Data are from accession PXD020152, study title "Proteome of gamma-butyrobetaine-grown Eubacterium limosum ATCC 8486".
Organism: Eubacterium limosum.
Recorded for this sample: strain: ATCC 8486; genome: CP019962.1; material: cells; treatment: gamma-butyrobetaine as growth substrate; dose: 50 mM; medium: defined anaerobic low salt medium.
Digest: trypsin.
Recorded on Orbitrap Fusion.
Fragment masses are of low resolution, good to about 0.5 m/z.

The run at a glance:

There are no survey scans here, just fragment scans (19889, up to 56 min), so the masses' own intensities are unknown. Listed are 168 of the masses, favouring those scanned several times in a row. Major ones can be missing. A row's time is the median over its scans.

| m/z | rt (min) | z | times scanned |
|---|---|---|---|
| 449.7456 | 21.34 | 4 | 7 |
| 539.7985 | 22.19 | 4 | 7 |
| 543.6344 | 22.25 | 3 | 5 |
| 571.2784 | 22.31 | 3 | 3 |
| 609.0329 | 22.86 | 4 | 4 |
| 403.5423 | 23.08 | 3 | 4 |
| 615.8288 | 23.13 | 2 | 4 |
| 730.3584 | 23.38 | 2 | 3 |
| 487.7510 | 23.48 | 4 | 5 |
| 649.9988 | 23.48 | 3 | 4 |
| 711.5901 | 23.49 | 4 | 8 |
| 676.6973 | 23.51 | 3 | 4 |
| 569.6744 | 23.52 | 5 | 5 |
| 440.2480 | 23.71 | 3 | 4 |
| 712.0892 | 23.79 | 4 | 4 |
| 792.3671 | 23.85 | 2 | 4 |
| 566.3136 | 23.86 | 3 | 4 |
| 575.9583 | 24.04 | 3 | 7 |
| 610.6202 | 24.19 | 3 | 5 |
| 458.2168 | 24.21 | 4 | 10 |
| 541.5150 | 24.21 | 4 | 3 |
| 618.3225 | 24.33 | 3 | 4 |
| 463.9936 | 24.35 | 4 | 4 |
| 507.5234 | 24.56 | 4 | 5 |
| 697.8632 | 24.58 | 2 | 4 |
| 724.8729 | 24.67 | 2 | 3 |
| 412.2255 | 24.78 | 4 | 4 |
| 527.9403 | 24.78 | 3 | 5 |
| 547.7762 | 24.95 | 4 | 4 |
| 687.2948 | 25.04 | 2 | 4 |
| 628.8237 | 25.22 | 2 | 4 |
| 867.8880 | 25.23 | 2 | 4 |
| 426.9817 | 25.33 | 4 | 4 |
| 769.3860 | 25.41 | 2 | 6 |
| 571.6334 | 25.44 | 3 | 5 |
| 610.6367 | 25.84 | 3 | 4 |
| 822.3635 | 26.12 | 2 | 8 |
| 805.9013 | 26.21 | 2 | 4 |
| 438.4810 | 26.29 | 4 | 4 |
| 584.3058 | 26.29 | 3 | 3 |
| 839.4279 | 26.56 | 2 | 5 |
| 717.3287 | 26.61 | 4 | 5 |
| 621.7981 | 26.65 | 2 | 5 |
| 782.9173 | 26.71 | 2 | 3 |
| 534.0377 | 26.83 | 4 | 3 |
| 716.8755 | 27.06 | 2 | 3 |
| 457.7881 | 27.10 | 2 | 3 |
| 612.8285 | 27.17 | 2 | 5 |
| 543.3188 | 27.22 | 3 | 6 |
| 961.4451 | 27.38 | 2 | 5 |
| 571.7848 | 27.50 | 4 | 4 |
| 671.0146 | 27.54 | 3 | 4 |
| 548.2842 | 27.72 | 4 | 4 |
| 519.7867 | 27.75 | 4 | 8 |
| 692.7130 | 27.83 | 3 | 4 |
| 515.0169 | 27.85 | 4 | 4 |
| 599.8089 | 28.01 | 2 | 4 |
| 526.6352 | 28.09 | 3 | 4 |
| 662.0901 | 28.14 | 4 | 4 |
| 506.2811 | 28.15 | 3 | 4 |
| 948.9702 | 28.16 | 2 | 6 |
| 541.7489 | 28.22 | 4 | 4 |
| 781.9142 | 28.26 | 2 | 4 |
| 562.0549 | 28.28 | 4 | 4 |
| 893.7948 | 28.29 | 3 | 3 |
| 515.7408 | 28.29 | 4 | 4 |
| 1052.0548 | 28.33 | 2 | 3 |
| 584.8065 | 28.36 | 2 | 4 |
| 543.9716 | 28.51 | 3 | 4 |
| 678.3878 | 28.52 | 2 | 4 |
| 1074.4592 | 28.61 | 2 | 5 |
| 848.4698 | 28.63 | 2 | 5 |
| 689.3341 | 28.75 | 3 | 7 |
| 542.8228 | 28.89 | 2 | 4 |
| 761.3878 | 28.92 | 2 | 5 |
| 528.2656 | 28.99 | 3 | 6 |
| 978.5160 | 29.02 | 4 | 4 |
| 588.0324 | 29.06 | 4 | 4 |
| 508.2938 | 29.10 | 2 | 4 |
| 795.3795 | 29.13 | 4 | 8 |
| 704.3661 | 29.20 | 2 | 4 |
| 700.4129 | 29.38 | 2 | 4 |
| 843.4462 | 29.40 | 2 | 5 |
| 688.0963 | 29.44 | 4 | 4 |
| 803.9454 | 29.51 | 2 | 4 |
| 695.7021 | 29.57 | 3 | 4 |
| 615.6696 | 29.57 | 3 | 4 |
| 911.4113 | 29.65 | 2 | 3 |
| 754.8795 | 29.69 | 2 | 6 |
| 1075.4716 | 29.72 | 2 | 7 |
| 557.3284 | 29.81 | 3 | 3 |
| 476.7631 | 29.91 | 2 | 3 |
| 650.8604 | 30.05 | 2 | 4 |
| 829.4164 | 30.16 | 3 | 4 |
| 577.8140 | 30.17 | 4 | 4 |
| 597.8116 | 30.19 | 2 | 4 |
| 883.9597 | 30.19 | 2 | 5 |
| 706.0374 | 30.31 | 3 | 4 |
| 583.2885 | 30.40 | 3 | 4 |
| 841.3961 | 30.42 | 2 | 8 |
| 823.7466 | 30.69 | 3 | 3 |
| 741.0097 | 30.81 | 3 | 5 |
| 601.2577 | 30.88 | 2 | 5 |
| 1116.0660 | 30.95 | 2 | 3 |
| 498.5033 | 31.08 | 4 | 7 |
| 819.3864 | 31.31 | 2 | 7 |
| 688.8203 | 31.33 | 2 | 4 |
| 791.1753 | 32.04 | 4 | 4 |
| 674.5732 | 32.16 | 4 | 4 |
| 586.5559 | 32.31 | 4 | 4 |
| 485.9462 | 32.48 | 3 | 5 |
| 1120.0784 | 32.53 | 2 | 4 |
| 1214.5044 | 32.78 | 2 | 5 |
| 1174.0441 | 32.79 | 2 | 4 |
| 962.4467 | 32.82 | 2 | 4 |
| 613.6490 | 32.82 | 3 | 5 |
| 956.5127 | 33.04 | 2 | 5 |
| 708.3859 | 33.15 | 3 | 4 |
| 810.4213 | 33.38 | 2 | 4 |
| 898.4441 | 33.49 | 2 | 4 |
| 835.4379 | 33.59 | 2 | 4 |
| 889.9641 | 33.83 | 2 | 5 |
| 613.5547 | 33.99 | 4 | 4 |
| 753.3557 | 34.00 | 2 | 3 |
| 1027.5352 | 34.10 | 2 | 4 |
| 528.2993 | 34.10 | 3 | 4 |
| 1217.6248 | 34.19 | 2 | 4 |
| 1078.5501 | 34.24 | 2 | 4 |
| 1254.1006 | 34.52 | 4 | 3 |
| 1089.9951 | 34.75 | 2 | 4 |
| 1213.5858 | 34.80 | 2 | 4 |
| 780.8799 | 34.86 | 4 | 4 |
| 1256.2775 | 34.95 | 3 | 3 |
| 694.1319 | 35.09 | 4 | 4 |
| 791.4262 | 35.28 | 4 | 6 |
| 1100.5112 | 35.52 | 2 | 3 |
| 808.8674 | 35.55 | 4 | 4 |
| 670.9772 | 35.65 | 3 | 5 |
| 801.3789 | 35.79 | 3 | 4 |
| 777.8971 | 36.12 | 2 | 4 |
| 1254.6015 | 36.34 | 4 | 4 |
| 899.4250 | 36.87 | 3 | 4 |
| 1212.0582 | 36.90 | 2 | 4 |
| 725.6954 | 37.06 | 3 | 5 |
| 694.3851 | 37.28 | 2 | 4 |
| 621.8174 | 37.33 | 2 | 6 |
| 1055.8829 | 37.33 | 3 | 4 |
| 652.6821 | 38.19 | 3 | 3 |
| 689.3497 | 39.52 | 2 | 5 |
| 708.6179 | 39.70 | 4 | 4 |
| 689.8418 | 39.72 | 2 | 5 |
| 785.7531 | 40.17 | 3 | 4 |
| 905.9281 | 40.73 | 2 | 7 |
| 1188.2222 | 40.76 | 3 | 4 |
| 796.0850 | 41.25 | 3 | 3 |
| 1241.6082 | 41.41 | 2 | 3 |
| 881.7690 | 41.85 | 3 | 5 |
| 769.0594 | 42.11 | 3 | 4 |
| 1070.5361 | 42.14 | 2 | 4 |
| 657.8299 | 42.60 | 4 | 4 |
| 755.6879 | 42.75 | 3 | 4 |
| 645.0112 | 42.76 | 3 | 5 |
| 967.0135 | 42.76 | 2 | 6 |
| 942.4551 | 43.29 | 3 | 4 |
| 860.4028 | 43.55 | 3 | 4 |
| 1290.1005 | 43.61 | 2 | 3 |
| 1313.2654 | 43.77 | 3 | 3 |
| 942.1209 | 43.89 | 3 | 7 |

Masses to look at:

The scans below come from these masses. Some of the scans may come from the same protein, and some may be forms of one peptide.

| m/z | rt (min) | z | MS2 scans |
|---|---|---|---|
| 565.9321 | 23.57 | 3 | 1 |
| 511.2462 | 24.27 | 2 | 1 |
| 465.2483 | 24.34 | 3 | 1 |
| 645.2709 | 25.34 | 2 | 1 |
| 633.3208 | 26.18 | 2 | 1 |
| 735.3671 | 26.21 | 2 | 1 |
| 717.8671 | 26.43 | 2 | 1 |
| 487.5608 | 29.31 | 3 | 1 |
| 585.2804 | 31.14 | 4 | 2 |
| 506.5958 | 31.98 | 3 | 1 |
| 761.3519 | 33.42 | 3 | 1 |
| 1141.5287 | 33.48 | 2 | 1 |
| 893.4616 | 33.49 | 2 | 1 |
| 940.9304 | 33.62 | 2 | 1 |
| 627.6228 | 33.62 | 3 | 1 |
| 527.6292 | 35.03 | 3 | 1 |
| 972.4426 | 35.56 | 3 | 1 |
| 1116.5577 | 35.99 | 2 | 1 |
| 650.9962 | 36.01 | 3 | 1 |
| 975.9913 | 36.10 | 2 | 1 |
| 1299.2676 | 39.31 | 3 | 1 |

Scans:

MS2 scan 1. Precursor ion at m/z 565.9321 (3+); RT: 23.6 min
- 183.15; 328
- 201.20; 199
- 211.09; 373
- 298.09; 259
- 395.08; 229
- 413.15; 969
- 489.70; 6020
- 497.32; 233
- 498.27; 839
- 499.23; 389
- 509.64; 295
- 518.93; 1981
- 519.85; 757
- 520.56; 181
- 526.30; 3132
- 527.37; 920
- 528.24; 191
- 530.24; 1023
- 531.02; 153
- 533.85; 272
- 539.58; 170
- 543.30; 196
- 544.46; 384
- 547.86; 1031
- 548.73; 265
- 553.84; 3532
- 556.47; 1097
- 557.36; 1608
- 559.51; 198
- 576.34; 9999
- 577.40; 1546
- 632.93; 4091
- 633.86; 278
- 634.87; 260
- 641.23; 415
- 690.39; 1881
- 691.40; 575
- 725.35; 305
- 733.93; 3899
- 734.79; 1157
Ions assigned: 211.09: b2-H2O+, 298.09: b3-H2O+, 413.15: b4-H2O+, 489.70: y13+++, 518.93: y9++, 526.30: b5-H2O+, 527.37: b5-H2O+ M+1, 544.46: b5+, 576.34: y10++, 632.93: y11++, 641.23: b6-H2O+, 690.39: y12++, 733.93: y13++
Best hit: EVSDIDPAEDEKGYK selected as M+1 (90%)
Protein: Preprotein translocase subunit SecA (B2M23_11610, A0AAC9QUY4)

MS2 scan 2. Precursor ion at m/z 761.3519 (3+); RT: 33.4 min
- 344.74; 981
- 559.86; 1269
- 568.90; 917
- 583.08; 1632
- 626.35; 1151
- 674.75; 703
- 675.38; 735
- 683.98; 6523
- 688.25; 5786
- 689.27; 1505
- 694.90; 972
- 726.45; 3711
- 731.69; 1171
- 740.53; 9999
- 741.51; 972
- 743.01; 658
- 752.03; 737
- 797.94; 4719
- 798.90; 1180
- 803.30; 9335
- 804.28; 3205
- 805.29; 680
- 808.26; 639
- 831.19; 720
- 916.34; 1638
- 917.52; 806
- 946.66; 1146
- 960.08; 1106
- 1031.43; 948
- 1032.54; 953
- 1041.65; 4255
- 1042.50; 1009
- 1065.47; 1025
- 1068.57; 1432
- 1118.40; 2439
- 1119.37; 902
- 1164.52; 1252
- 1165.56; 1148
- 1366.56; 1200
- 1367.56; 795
Ions assigned: 344.74: y6++, 559.86: y10++, 583.08: b9++, 626.35: b10++, 674.75: b11-H2O++, 683.98: b11++, 688.25: y6+, 689.27: y6+ M+1, 694.90: y17+++, 740.53: b12++, 797.94: b13++, 803.30: y7+, 804.28: y7+ M+1, 808.26: b6+, 831.19: y14++, 916.34: y8+, 917.52: y8+ M+1, 946.66: b16++, 960.08: y16++, 1031.43: y9+, 1032.54: y17-H2O++, 1041.65: y17++, 1065.47: b8+, 1068.57: b18++, 1118.40: y10+, 1119.37: y10+ M+1, 1164.52: b9+, 1165.56: b9+ M+1, 1366.56: b11+, 1367.56: b11+ M+1
Best hit: SLYEEWKEVSDIDPAEDEK (99%)
Protein: Preprotein translocase subunit SecA (B2M23_11610, A0AAC9QUY4)

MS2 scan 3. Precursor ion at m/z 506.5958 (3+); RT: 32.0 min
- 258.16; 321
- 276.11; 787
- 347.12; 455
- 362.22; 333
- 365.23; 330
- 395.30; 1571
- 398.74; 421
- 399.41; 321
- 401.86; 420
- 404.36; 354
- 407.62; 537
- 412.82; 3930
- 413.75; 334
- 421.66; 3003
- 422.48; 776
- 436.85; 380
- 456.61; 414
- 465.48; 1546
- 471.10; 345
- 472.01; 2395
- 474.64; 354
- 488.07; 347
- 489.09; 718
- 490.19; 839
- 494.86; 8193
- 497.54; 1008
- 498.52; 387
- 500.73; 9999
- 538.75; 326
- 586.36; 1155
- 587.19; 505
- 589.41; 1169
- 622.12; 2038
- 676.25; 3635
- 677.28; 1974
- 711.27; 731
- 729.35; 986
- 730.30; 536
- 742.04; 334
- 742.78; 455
Ions assigned: 258.16: y2-H2O+, 276.11: y2+, 347.12: y3+, 365.23: b7++, 395.30: y7++, 412.82: b8-H2O++, 421.66: b8++, 465.48: b9++ or y9-H2O++, 500.73: p-H2O+++, 538.75: y10++, 586.36: b11++, 589.41: y5+, 622.12: b12++, 676.25: y6+, 677.28: y6+ M+1, 711.27: b7-H2O+, 729.35: b7+, 730.30: b7+ M+1
Best hit: QDVVEGTISELAEK (99%)
Protein: Preprotein translocase subunit SecA (B2M23_11610, A0AAC9QUY4)

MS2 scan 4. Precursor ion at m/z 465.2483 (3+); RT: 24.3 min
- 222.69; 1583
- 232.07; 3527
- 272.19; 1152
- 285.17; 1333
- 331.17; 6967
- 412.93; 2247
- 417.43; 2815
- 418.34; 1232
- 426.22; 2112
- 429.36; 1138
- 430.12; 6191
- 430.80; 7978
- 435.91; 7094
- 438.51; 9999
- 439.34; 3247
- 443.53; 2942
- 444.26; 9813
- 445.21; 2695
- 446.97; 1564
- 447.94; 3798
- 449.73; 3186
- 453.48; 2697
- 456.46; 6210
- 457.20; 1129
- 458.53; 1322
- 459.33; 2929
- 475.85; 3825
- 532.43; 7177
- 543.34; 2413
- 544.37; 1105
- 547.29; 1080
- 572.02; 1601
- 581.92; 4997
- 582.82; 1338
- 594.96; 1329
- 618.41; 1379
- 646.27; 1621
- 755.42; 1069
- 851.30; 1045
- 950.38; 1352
Ions assigned: 222.69: y4++, 232.07: y2+, 272.19: y5++, 331.17: y3+, 426.22: b8++ or y4-H2O+, 444.26: y4+, 445.21: y4+ M+1, 459.33: p-H2O+++, 475.85: b9++, 532.43: b10++, 543.34: y5+, 544.37: y5+ M+1, 547.29: b5+, 581.92: b11++, 851.30: b8+, 950.38: b9+
Best hit: KFAAEGSC(cam)VIVGR (99%)
Protein: Cytidylate kinase (B2M23_20155, A0AAC9W5E0)

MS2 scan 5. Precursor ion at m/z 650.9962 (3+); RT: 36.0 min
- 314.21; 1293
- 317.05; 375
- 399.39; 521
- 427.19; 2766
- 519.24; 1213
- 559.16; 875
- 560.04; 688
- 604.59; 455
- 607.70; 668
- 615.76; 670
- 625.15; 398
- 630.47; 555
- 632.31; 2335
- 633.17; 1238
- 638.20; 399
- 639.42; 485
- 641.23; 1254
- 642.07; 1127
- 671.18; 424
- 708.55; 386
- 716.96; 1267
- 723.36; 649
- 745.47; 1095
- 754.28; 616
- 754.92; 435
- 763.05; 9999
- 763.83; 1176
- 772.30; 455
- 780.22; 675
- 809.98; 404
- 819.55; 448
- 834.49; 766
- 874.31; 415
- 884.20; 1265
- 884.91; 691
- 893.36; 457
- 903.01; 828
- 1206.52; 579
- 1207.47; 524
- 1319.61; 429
Ions assigned: 314.21: b3+, 427.19: b4+, 519.24: y5+, 559.16: y10++, 632.31: y6+, 633.17: y6+ M+1, 641.23: y11++, 716.96: b12++, 745.47: y7+, 763.05: y13++, 819.55: y14++, 834.49: b7+, 874.31: y8+, 884.20: y15++, 903.01: b16++, 1206.52: b10+, 1207.47: b10+ M+1, 1319.61: b11+
Best hit: ALEIPFYDQELIDEGAK (99%)
Protein: Cytidylate kinase (B2M23_20155, A0AAC9W5E0)

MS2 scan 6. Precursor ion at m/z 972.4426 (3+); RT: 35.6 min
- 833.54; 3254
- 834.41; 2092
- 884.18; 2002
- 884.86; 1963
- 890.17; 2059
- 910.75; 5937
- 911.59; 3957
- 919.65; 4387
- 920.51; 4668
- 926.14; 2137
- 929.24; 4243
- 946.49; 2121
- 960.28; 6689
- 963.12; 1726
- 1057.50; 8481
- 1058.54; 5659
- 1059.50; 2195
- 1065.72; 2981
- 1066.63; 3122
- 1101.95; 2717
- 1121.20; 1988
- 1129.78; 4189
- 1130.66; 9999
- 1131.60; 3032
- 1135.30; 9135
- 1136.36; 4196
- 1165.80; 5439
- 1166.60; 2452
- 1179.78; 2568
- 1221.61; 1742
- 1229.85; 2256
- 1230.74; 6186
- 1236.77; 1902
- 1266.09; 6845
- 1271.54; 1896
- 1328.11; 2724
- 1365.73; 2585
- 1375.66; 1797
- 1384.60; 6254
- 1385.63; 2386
Ions assigned: 833.54: b15++, 890.17: b16++, 926.14: y17++, 1135.30: y10+, 1136.36: y10+ M+1, 1384.60: b25++
Best hit: WGQADNYDLC(cam)LNSGALGEDSC(cam)VDIIK selected as M+2 (55%)
Protein: Cytidylate kinase (B2M23_20155, A0AAC9W5E0), if the peptide is right

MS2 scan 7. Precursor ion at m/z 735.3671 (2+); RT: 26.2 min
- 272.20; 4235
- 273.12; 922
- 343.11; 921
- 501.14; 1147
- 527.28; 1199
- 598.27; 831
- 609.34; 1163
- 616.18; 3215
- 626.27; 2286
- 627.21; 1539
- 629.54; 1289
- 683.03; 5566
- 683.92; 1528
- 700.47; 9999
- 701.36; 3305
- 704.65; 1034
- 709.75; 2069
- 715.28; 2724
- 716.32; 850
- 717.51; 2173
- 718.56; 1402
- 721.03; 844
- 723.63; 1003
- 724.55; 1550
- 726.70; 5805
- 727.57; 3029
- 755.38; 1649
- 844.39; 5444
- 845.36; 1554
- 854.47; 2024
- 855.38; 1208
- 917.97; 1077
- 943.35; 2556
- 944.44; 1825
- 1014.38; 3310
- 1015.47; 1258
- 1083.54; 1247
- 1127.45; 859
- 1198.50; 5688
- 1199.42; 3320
Ions assigned: 272.20: y2+, 343.11: b3+, 501.14: y4+, 527.28: b5+, 598.27: a6+ or y5-H2O+, 609.34: b6-NH3+, 616.18: y5+, 626.27: b6+, 715.28: y6+, 716.32: y6+ M+1, 726.70: p-H2O++, 755.38: b7+, 844.39: y7+, 845.36: y7+ M+1, 854.47: b8+, 855.38: b8+ M+1, 943.35: y8+, 944.44: y8+ M+1, 1014.38: y9+, 1015.47: y9+ M+1, 1083.54: b10+, 1127.45: y10+, 1198.50: b11+, 1199.42: b11+ M+1
Best hit: VNEIAVEVDNDPR (99%)
Protein: Aspartate carbamoyltransferase (pyrB, A0AAC9W2I9)

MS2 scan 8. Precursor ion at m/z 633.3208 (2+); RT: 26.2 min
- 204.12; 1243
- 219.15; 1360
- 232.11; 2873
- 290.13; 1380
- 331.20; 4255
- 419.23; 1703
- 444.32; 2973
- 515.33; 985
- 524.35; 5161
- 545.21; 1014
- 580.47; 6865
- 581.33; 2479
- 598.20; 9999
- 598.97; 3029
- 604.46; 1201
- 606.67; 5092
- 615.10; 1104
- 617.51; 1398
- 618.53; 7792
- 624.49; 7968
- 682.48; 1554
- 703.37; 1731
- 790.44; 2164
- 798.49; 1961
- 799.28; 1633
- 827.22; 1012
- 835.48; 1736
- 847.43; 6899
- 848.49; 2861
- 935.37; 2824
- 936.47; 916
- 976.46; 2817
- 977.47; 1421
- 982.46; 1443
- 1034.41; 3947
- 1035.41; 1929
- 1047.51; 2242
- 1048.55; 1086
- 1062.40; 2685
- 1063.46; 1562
Relative to scan 4, the neutral mass is about 128.10 Da lighter. The peaks in common include that scan's y2+, y3+ and y4+. Moved by the same mass: that scan's b5+ to 419.23 (b4+ here).
Ions assigned: 219.15: b2+, 232.11: y2+, 290.13: b3+, 331.20: y3+, 419.23: b4+, 444.32: y4+, 524.35: y10++, 545.21: b6-H2O+, 624.49: p-H2O++, 703.37: y6+, 790.44: y7+, 847.43: y8+, 848.49: y8+ M+1, 935.37: b9+, 936.47: b9+ M+1, 976.46: y9+, 977.47: y9+ M+1, 1034.41: b10+, 1035.41: b10+ M+1, 1047.51: y10+, 1048.55: y10+ M+1
Best hit: FAAEGSC(cam)VIVGR (99%)
Protein: Cytidylate kinase (B2M23_20155, A0AAC9W5E0)

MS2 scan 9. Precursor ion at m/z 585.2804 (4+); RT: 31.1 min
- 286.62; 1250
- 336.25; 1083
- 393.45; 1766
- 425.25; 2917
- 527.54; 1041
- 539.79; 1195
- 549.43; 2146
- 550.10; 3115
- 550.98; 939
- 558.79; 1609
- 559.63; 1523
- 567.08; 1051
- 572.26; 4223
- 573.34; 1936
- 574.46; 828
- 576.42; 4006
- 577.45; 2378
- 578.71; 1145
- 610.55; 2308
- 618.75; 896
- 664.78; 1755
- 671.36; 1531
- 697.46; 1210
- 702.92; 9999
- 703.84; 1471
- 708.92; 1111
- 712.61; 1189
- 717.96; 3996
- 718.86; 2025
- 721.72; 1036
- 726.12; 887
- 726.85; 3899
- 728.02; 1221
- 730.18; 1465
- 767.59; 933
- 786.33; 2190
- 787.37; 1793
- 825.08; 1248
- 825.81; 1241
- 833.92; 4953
Ions assigned: 336.25: y5++, 425.25: y3+, 539.79: y13+++, 572.26: y4+, 573.34: y4+ M+1, 618.75: b10++, 671.36: y5+, 702.92: y17+++, 717.96: b12-H2O++, 726.85: b12++, 786.33: y6+, 833.92: b14++
Best hit: C(cam)ANYVLRDDEDTVDVFIHR selected as M+1 (99%)
Protein: Cytidylate kinase (B2M23_20155, A0AAC9W5E0)

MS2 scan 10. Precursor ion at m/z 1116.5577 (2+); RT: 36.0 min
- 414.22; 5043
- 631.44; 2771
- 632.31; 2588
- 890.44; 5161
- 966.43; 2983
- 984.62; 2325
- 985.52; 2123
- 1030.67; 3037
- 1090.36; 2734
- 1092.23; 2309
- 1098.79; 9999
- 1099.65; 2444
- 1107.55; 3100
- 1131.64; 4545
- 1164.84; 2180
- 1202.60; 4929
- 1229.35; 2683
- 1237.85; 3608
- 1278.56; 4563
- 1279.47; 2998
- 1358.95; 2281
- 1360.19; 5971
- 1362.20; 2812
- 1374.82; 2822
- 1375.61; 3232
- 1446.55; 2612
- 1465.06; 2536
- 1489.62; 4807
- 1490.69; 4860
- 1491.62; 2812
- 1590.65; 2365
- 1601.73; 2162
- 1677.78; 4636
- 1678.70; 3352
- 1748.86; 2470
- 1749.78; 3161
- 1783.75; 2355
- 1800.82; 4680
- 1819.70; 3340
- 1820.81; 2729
Ions assigned: 414.22: y4+, 890.44: y8+, 1030.67: b11+, 1107.55: p-H2O++, 1131.64: y11+, 1202.60: y12+, 1374.82: y14+, 1489.62: y15+, 1490.69: y15+ M+1, 1590.65: y16+, 1677.78: y17+, 1678.70: y17+ M+1, 1748.86: y18+, 1749.78: y18+ M+1, 1800.82: b19-H2O+
Best hit: GLLSIASTN(deam)GDAGAIDEMTPLGK (80%)
Protein: Xaa-His dipeptidase (B2M23_16060, A0AAC9QWA9), if the peptide is right

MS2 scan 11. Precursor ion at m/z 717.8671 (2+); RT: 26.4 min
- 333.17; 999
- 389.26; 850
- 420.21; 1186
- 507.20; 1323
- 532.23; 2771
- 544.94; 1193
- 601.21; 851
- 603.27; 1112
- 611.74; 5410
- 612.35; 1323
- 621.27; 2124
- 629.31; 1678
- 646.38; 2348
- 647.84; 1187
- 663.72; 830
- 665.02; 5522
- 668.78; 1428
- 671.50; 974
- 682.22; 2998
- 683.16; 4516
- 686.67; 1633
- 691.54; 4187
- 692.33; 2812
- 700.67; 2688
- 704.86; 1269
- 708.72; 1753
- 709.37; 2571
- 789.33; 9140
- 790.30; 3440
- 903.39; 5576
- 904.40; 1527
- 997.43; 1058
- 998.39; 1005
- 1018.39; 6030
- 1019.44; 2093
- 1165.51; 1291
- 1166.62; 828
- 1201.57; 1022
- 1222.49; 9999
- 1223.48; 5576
Ions assigned: 333.17: y3+, 389.26: a4+, 420.21: y4+, 507.20: y5+, 532.23: b5+, 603.27: y6-H2O+, 611.74: y12++, 621.27: y6+, 629.31: b6-NH3+, 646.38: b6+, 668.78: y13++, 692.33: y7+, 708.72: p-H2O++, 789.33: y8+, 790.30: y8+ M+1, 903.39: y9+, 904.40: y9+ M+1, 997.43: b10-H2O+, 1018.39: y10+, 1019.44: y10+ M+1, 1165.51: y11+, 1166.62: y11+ M+1, 1201.57: b12+, 1222.49: y12+, 1223.48: y12+ M+1
Best hit: VIGFDNPANSSVSK (99%)
Protein: Aspartate carbamoyltransferase (pyrB, A0AAC9W2I9)

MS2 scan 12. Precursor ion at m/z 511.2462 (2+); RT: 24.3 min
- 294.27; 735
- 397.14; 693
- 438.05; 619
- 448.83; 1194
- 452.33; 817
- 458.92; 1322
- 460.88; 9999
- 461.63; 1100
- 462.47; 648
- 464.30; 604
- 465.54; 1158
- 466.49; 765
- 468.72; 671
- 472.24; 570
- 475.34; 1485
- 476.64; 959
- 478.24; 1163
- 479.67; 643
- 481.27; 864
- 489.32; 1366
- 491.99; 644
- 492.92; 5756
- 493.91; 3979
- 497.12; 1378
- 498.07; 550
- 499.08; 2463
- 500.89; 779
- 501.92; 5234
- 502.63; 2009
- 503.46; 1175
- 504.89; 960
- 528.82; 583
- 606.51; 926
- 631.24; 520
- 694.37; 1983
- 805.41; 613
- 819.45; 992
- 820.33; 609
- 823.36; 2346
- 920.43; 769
Ions assigned: 294.27: y2+, 460.88: y8++, 464.30: y4+, 501.92: p-H2O++, 694.37: y6+, 805.41: y7-H2O+, 823.36: y7+, 920.43: y8+
Best hit: TPEDDAVFK (99%)
Protein: UPF0178 protein B2M23_02400 (B2M23_02400, A0AAC9W1W0)

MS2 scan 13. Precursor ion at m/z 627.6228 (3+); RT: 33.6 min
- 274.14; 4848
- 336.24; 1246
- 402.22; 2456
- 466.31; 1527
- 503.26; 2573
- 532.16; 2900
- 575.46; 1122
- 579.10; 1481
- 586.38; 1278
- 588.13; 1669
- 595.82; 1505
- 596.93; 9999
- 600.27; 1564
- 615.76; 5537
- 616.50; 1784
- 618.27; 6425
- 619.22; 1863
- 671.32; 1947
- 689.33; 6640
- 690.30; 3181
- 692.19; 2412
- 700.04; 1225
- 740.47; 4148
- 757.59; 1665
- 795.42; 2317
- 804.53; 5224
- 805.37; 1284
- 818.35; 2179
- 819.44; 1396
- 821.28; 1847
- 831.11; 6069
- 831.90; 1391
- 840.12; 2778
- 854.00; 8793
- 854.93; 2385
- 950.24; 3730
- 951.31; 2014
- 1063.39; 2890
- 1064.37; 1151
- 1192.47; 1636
Ions assigned: 274.14: y2+, 402.22: y3+, 466.31: y8++, 503.26: y4+, 532.16: b9++, 579.10: b5+, 586.38: y10-H2O++, 596.93: b10++, 600.27: y5-H2O+, 618.27: y5+, 619.22: y5+ M+1, 671.32: y6-H2O+, 689.33: y6+, 690.30: y6+ M+1, 692.19: b6+, 700.04: y12-H2O++, 740.47: b13++, 795.42: b14-H2O++, 804.53: b14++, 818.35: y7+, 819.44: y7+ M+1, 821.28: b7+, 840.12: y14++, 854.00: b15++, 950.24: b8+, 951.31: b8+ M+1, 1063.39: b9+, 1064.37: b9+ M+1, 1192.47: b10+
Best hit: SDFDNLEELEADTQVR (99%)
Protein: Preprotein translocase subunit SecA (B2M23_11610, A0AAC9QUY4)

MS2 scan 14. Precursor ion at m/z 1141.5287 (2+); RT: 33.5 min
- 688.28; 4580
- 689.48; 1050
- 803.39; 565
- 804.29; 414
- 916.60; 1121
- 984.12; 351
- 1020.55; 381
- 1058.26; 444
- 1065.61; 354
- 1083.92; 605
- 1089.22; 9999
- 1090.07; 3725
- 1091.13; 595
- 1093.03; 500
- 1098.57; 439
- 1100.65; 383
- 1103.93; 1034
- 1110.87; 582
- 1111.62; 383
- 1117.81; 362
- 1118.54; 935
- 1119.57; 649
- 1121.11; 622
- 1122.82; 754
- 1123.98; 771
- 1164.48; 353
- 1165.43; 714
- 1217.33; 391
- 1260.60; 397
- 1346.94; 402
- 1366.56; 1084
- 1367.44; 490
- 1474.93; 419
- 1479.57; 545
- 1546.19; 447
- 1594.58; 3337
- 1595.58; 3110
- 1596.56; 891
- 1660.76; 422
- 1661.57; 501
Same neutral mass as scan 2, at another charge and at about the same time. The peaks in common include that scan's b8+, b9+, b11+, y6+, y7+, y8+ and y10+.
Ions assigned: 688.28: y6+, 803.39: y7+, 916.60: y8+, 1065.61: b8+, 1089.22: y18-H2O++, 1118.54: y10+, 1119.57: y10+ M+1, 1164.48: b9+, 1217.33: y11+, 1366.56: b11+, 1367.44: b11+ M+1, 1479.57: b12+, 1594.58: b13+, 1595.58: b13+ M+1, 1660.76: y14+, 1661.57: y14+ M+1
Best hit: SLYEEWKEVSDIDPAEDEK (90%)
Protein: Preprotein translocase subunit SecA (B2M23_11610, A0AAC9QUY4)

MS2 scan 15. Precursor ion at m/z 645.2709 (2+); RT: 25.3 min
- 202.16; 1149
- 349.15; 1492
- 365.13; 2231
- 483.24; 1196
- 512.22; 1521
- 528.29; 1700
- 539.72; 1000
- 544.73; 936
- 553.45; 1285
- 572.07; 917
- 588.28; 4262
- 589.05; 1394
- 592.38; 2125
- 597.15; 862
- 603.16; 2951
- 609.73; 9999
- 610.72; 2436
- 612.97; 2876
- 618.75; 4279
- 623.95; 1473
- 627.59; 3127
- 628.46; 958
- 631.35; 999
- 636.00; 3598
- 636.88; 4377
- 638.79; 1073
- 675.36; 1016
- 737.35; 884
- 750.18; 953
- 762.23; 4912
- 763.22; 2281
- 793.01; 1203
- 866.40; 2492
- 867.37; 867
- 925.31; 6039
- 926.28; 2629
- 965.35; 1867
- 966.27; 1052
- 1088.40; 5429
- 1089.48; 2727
Ions assigned: 202.16: b2+, 349.15: y3+, 365.13: b3+, 512.22: y4+, 528.29: b4+, 544.73: y8++, 597.15: b5-H2O+, 636.00: p-H2O++, 675.36: y5+, 762.23: y6+, 763.22: y6+ M+1, 925.31: y7+, 926.28: y7+ M+1, 1088.40: y8+, 1089.48: y8+ M+1
Best hit: SNYYSYYSDK (99%)
Protein: Cytidylate kinase (B2M23_20155, A0AAC9W5E0)

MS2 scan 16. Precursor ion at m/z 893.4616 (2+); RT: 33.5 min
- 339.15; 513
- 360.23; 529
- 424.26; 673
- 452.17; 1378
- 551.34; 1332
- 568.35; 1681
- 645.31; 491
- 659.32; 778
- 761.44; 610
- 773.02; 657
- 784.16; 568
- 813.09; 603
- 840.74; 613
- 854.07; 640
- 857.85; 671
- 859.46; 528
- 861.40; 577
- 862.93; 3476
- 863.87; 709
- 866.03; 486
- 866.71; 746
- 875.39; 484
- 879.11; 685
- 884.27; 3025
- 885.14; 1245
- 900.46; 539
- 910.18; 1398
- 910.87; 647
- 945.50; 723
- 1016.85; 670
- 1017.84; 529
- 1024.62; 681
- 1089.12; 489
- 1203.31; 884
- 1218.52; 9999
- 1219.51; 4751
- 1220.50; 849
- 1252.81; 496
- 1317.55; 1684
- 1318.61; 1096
Ions assigned: 339.15: b3-NH3+, 360.23: y3+, 452.17: b4-NH3+, 551.34: b5-NH3+, 568.35: b5+, 659.32: y6+, 773.02: y14++, 859.46: y8+, 884.27: p-H2O++, 1218.52: y11+, 1219.51: y11+ M+1, 1317.55: y12+, 1318.61: y12+ M+1
Best hit: QINIVPDFAEAEVQGR (90%)
Protein: Xaa-His dipeptidase (B2M23_16060, A0AAC9QWA9)

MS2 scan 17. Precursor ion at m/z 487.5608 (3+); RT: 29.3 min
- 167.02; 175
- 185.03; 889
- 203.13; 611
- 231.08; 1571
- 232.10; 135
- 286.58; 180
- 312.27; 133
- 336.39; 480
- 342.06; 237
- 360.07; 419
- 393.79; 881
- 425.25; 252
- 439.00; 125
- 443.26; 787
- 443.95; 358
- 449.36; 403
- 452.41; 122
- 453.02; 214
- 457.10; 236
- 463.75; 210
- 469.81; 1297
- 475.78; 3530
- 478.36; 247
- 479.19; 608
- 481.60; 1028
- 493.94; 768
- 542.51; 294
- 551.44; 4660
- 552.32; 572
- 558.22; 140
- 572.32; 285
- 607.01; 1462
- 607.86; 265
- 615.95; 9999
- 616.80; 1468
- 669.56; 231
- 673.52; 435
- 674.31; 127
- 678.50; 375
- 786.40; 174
Ions assigned: 203.13: a2+, 231.08: b2+, 336.39: y5++, 342.06: b3-H2O+, 360.07: b3+, 393.79: y6++, 425.25: y3+, 457.10: b4-H2O+, 481.60: p-H2O+++, 493.94: y8++, 551.44: y9++, 572.32: y4+, 607.01: y10-H2O++, 615.95: y10++, 673.52: y11++, 786.40: y6+
Best hit: DDEDTVDVFIHR (99%)
Protein: Cytidylate kinase (B2M23_20155, A0AAC9W5E0)

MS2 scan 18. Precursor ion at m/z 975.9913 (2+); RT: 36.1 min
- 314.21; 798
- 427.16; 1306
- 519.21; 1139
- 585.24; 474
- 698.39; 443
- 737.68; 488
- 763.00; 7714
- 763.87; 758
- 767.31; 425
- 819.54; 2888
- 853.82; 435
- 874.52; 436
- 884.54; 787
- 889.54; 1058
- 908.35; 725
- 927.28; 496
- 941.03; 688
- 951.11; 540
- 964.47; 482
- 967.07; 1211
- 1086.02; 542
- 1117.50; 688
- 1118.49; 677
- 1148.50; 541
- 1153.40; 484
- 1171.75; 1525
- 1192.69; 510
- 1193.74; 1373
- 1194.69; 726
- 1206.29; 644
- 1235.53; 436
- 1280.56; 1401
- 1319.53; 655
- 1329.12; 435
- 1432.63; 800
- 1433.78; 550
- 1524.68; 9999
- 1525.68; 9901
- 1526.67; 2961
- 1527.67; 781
Same neutral mass as scan 5, at another charge and at about the same time. Recurring here: scan 5's b3+, b4+, b11+, y5+, y8+, y13++ and y14++.
Ions assigned: 314.21: b3+, 427.16: b4+, 519.21: y5+, 763.00: y13++, 819.54: y14++, 874.52: y8+, 967.07: p-H2O++, 1117.50: y10+, 1280.56: y11+, 1319.53: b11+, 1432.63: b12+, 1433.78: b12+ M+1, 1524.68: y13+, 1525.68: y13+ M+1
Best hit: ALEIPFYDQELIDEGAK (99%)
Protein: Cytidylate kinase (B2M23_20155, A0AAC9W5E0)

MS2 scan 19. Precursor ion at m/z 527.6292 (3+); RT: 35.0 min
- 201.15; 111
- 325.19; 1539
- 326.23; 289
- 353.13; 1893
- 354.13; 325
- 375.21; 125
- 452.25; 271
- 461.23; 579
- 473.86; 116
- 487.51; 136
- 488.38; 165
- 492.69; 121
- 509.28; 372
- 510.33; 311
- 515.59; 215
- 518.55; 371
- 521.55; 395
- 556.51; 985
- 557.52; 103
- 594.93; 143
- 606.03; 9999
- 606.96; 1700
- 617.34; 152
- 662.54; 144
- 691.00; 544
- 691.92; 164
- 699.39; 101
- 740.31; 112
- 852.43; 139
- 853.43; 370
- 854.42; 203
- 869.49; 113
Ions assigned: 353.13: b4-H2O+ or b7++, 452.25: b5-H2O+, 461.23: y12+++, 556.51: y9++, 606.03: y10++, 691.00: y12++
Best hit: EAGIVHPFLELLDK (99%)
Protein: Xaa-His dipeptidase (B2M23_16060, A0AAC9QWA9)

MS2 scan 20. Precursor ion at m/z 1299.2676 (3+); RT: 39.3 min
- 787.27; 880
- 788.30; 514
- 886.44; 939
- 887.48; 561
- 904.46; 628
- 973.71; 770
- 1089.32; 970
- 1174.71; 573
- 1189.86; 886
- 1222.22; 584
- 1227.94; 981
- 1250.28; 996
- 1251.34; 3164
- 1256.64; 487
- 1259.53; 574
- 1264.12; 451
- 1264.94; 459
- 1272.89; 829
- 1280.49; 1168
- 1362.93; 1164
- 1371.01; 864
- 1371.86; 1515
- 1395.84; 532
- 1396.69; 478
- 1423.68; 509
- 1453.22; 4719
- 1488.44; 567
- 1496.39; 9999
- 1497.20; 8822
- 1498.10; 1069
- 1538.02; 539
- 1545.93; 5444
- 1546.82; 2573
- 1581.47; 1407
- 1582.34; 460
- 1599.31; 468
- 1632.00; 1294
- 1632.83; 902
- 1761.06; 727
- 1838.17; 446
Ions assigned: 787.27: b7-H2O+ or y13++, 886.44: b8-H2O+, 887.48: b8-H2O+ M+1, 904.46: b8+, 1089.32: y19++, 1227.94: y32+++, 1250.28: y22++, 1371.01: y24++, 1395.84: b12+, 1396.69: b12+ M+1, 1496.39: y26++, 1545.93: y27++, 1581.47: y28++, 1632.00: y29++, 1761.06: y31++
Best hit: TIC(cam)EETAVSYQIPLLMVADTSHDLEGDDDC(cam)EVIR selected as M+1 (85%)
Protein: UPF0178 protein B2M23_02400 (B2M23_02400, A0AAC9W1W0)

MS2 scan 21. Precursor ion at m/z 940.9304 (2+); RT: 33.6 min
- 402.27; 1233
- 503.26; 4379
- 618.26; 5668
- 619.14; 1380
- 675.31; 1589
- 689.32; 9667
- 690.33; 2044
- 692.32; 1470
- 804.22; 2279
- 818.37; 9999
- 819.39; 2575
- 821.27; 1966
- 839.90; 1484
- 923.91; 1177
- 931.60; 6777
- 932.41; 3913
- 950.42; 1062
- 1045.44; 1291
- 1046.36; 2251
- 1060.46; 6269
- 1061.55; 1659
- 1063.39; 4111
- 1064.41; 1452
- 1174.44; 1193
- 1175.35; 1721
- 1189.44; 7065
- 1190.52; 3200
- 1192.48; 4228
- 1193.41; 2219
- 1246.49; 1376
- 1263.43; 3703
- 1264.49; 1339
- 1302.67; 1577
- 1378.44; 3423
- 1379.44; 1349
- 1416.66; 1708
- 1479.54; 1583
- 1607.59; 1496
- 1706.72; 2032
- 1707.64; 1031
The same neutral mass as scan 13, at another charge and at about the same time. Shared peaks include that scan's b9+, b10+, y3+, y4+, y5+, y6+, y7+ and y14++.
Ions assigned: 402.27: y3+, 503.26: y4+, 618.26: y5+, 619.14: y5+ M+1, 675.31: b6-NH3+, 689.32: y6+, 690.33: y6+ M+1, 692.32: b6+, 804.22: b7-NH3+, 818.37: y7+, 819.39: y7+ M+1, 821.27: b7+, 839.90: y14++, 950.42: b8+, 1045.44: b9-H2O+, 1046.36: b9-NH3+, 1060.46: y9+, 1061.55: y9+ M+1, 1063.39: b9+, 1064.41: b9+ M+1, 1174.44: b10-H2O+, 1175.35: b10-NH3+, 1189.44: y10+, 1190.52: y10+ M+1, 1192.48: b10+, 1193.41: b10+ M+1, 1246.49: b11-NH3+, 1263.43: b11+, 1264.49: b11+ M+1, 1302.67: y11+, 1378.44: b12+, 1379.44: b12+ M+1, 1416.66: y12+, 1479.54: b13+, 1607.59: b14+, 1706.72: b15+, 1707.64: b15+ M+1
Best hit: SDFDNLEELEADTQVR (99%)
Protein: Preprotein translocase subunit SecA (B2M23_11610, A0AAC9QUY4)

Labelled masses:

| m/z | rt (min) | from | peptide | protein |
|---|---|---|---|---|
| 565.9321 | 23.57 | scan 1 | EVSDIDPAEDEKGYK selected as M+1 | Preprotein translocase subunit SecA (A0AAC9QUY4) |
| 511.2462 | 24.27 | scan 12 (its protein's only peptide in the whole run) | TPEDDAVFK | UPF0178 protein B2M23_02400 (A0AAC9W1W0) (rests on one peptide) |
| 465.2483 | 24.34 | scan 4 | KFAAEGSC(cam)VIVGR | Cytidylate kinase (A0AAC9W5E0) |
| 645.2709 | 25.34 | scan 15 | SNYYSYYSDK | Cytidylate kinase (A0AAC9W5E0) |
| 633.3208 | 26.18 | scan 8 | FAAEGSC(cam)VIVGR | Cytidylate kinase (A0AAC9W5E0) |
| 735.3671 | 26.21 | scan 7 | VNEIAVEVDNDPR | pyrB |
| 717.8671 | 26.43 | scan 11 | VIGFDNPANSSVSK | pyrB |
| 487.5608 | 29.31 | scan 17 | DDEDTVDVFIHR | Cytidylate kinase (A0AAC9W5E0) |
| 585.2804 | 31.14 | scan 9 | C(cam)ANYVLRDDEDTVDVFIHR selected as M+1 | Cytidylate kinase (A0AAC9W5E0) |
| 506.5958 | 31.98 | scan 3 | QDVVEGTISELAEK | Preprotein translocase subunit SecA (A0AAC9QUY4) |
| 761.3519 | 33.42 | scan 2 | SLYEEWKEVSDIDPAEDEK | Preprotein translocase subunit SecA (A0AAC9QUY4) |
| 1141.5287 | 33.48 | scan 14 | SLYEEWKEVSDIDPAEDEK | Preprotein translocase subunit SecA (A0AAC9QUY4) |
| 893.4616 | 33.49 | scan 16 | QINIVPDFAEAEVQGR | Xaa-His dipeptidase (A0AAC9QWA9) |
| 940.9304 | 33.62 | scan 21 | SDFDNLEELEADTQVR | Preprotein translocase subunit SecA (A0AAC9QUY4) |
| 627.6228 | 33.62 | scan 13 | SDFDNLEELEADTQVR | Preprotein translocase subunit SecA (A0AAC9QUY4) |
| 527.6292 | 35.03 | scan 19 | EAGIVHPFLELLDK | Xaa-His dipeptidase (A0AAC9QWA9) |
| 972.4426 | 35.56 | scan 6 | WGQADNYDLC(cam)LNSGALGEDSC(cam)VDIIK selected as M+2 (uncertain) | Cytidylate kinase (A0AAC9W5E0), if the peptide is right |
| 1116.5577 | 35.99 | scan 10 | GLLSIASTN(deam)GDAGAIDEMTPLGK (uncertain) | Xaa-His dipeptidase (A0AAC9QWA9), if the peptide is right |
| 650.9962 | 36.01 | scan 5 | ALEIPFYDQELIDEGAK | Cytidylate kinase (A0AAC9W5E0) |
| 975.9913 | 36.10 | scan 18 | ALEIPFYDQELIDEGAK | Cytidylate kinase (A0AAC9W5E0) |
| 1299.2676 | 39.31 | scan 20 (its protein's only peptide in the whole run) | TIC(cam)EETAVSYQIPLLMVADTSHDLEGDDDC(cam)EVIR selected as M+1 | UPF0178 protein B2M23_02400 (A0AAC9W1W0) (rests on one peptide) |

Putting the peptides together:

- Scans 1, 2, 3, 13, 14 and 21: 4 peptides of Preprotein translocase subunit SecA (B2M23_11610, A0AAC9QUY4). These scans cover residues 2-23, 45-58 and 79-94 of its 170 residues.
- Scans 4, 5, 8, 9, 15, 17 and 18: 6 peptides of Cytidylate kinase (B2M23_20155, A0AAC9W5E0). These scans cover residues 27-43, 100-131 and 163-172 of its 213 residues. Scan 6 may belong here too.
- Scans 7 and 11: 2 peptides of Aspartate carbamoyltransferase (pyrB, A0AAC9W2I9). These scans cover residues 70-83 and 268-280 of its 308 residues.
- Scans 12 and 20: 2 peptides of UPF0178 protein B2M23_02400 (B2M23_02400, A0AAC9W1W0). These scans cover residues 16-49 and 128-136 of its 151 residues.
- Scans 16 and 19: 2 peptides of Xaa-His dipeptidase (B2M23_16060, A0AAC9QWA9). These scans cover residues 207-222 and 252-265 of its 426 residues. Scan 10 may belong here too.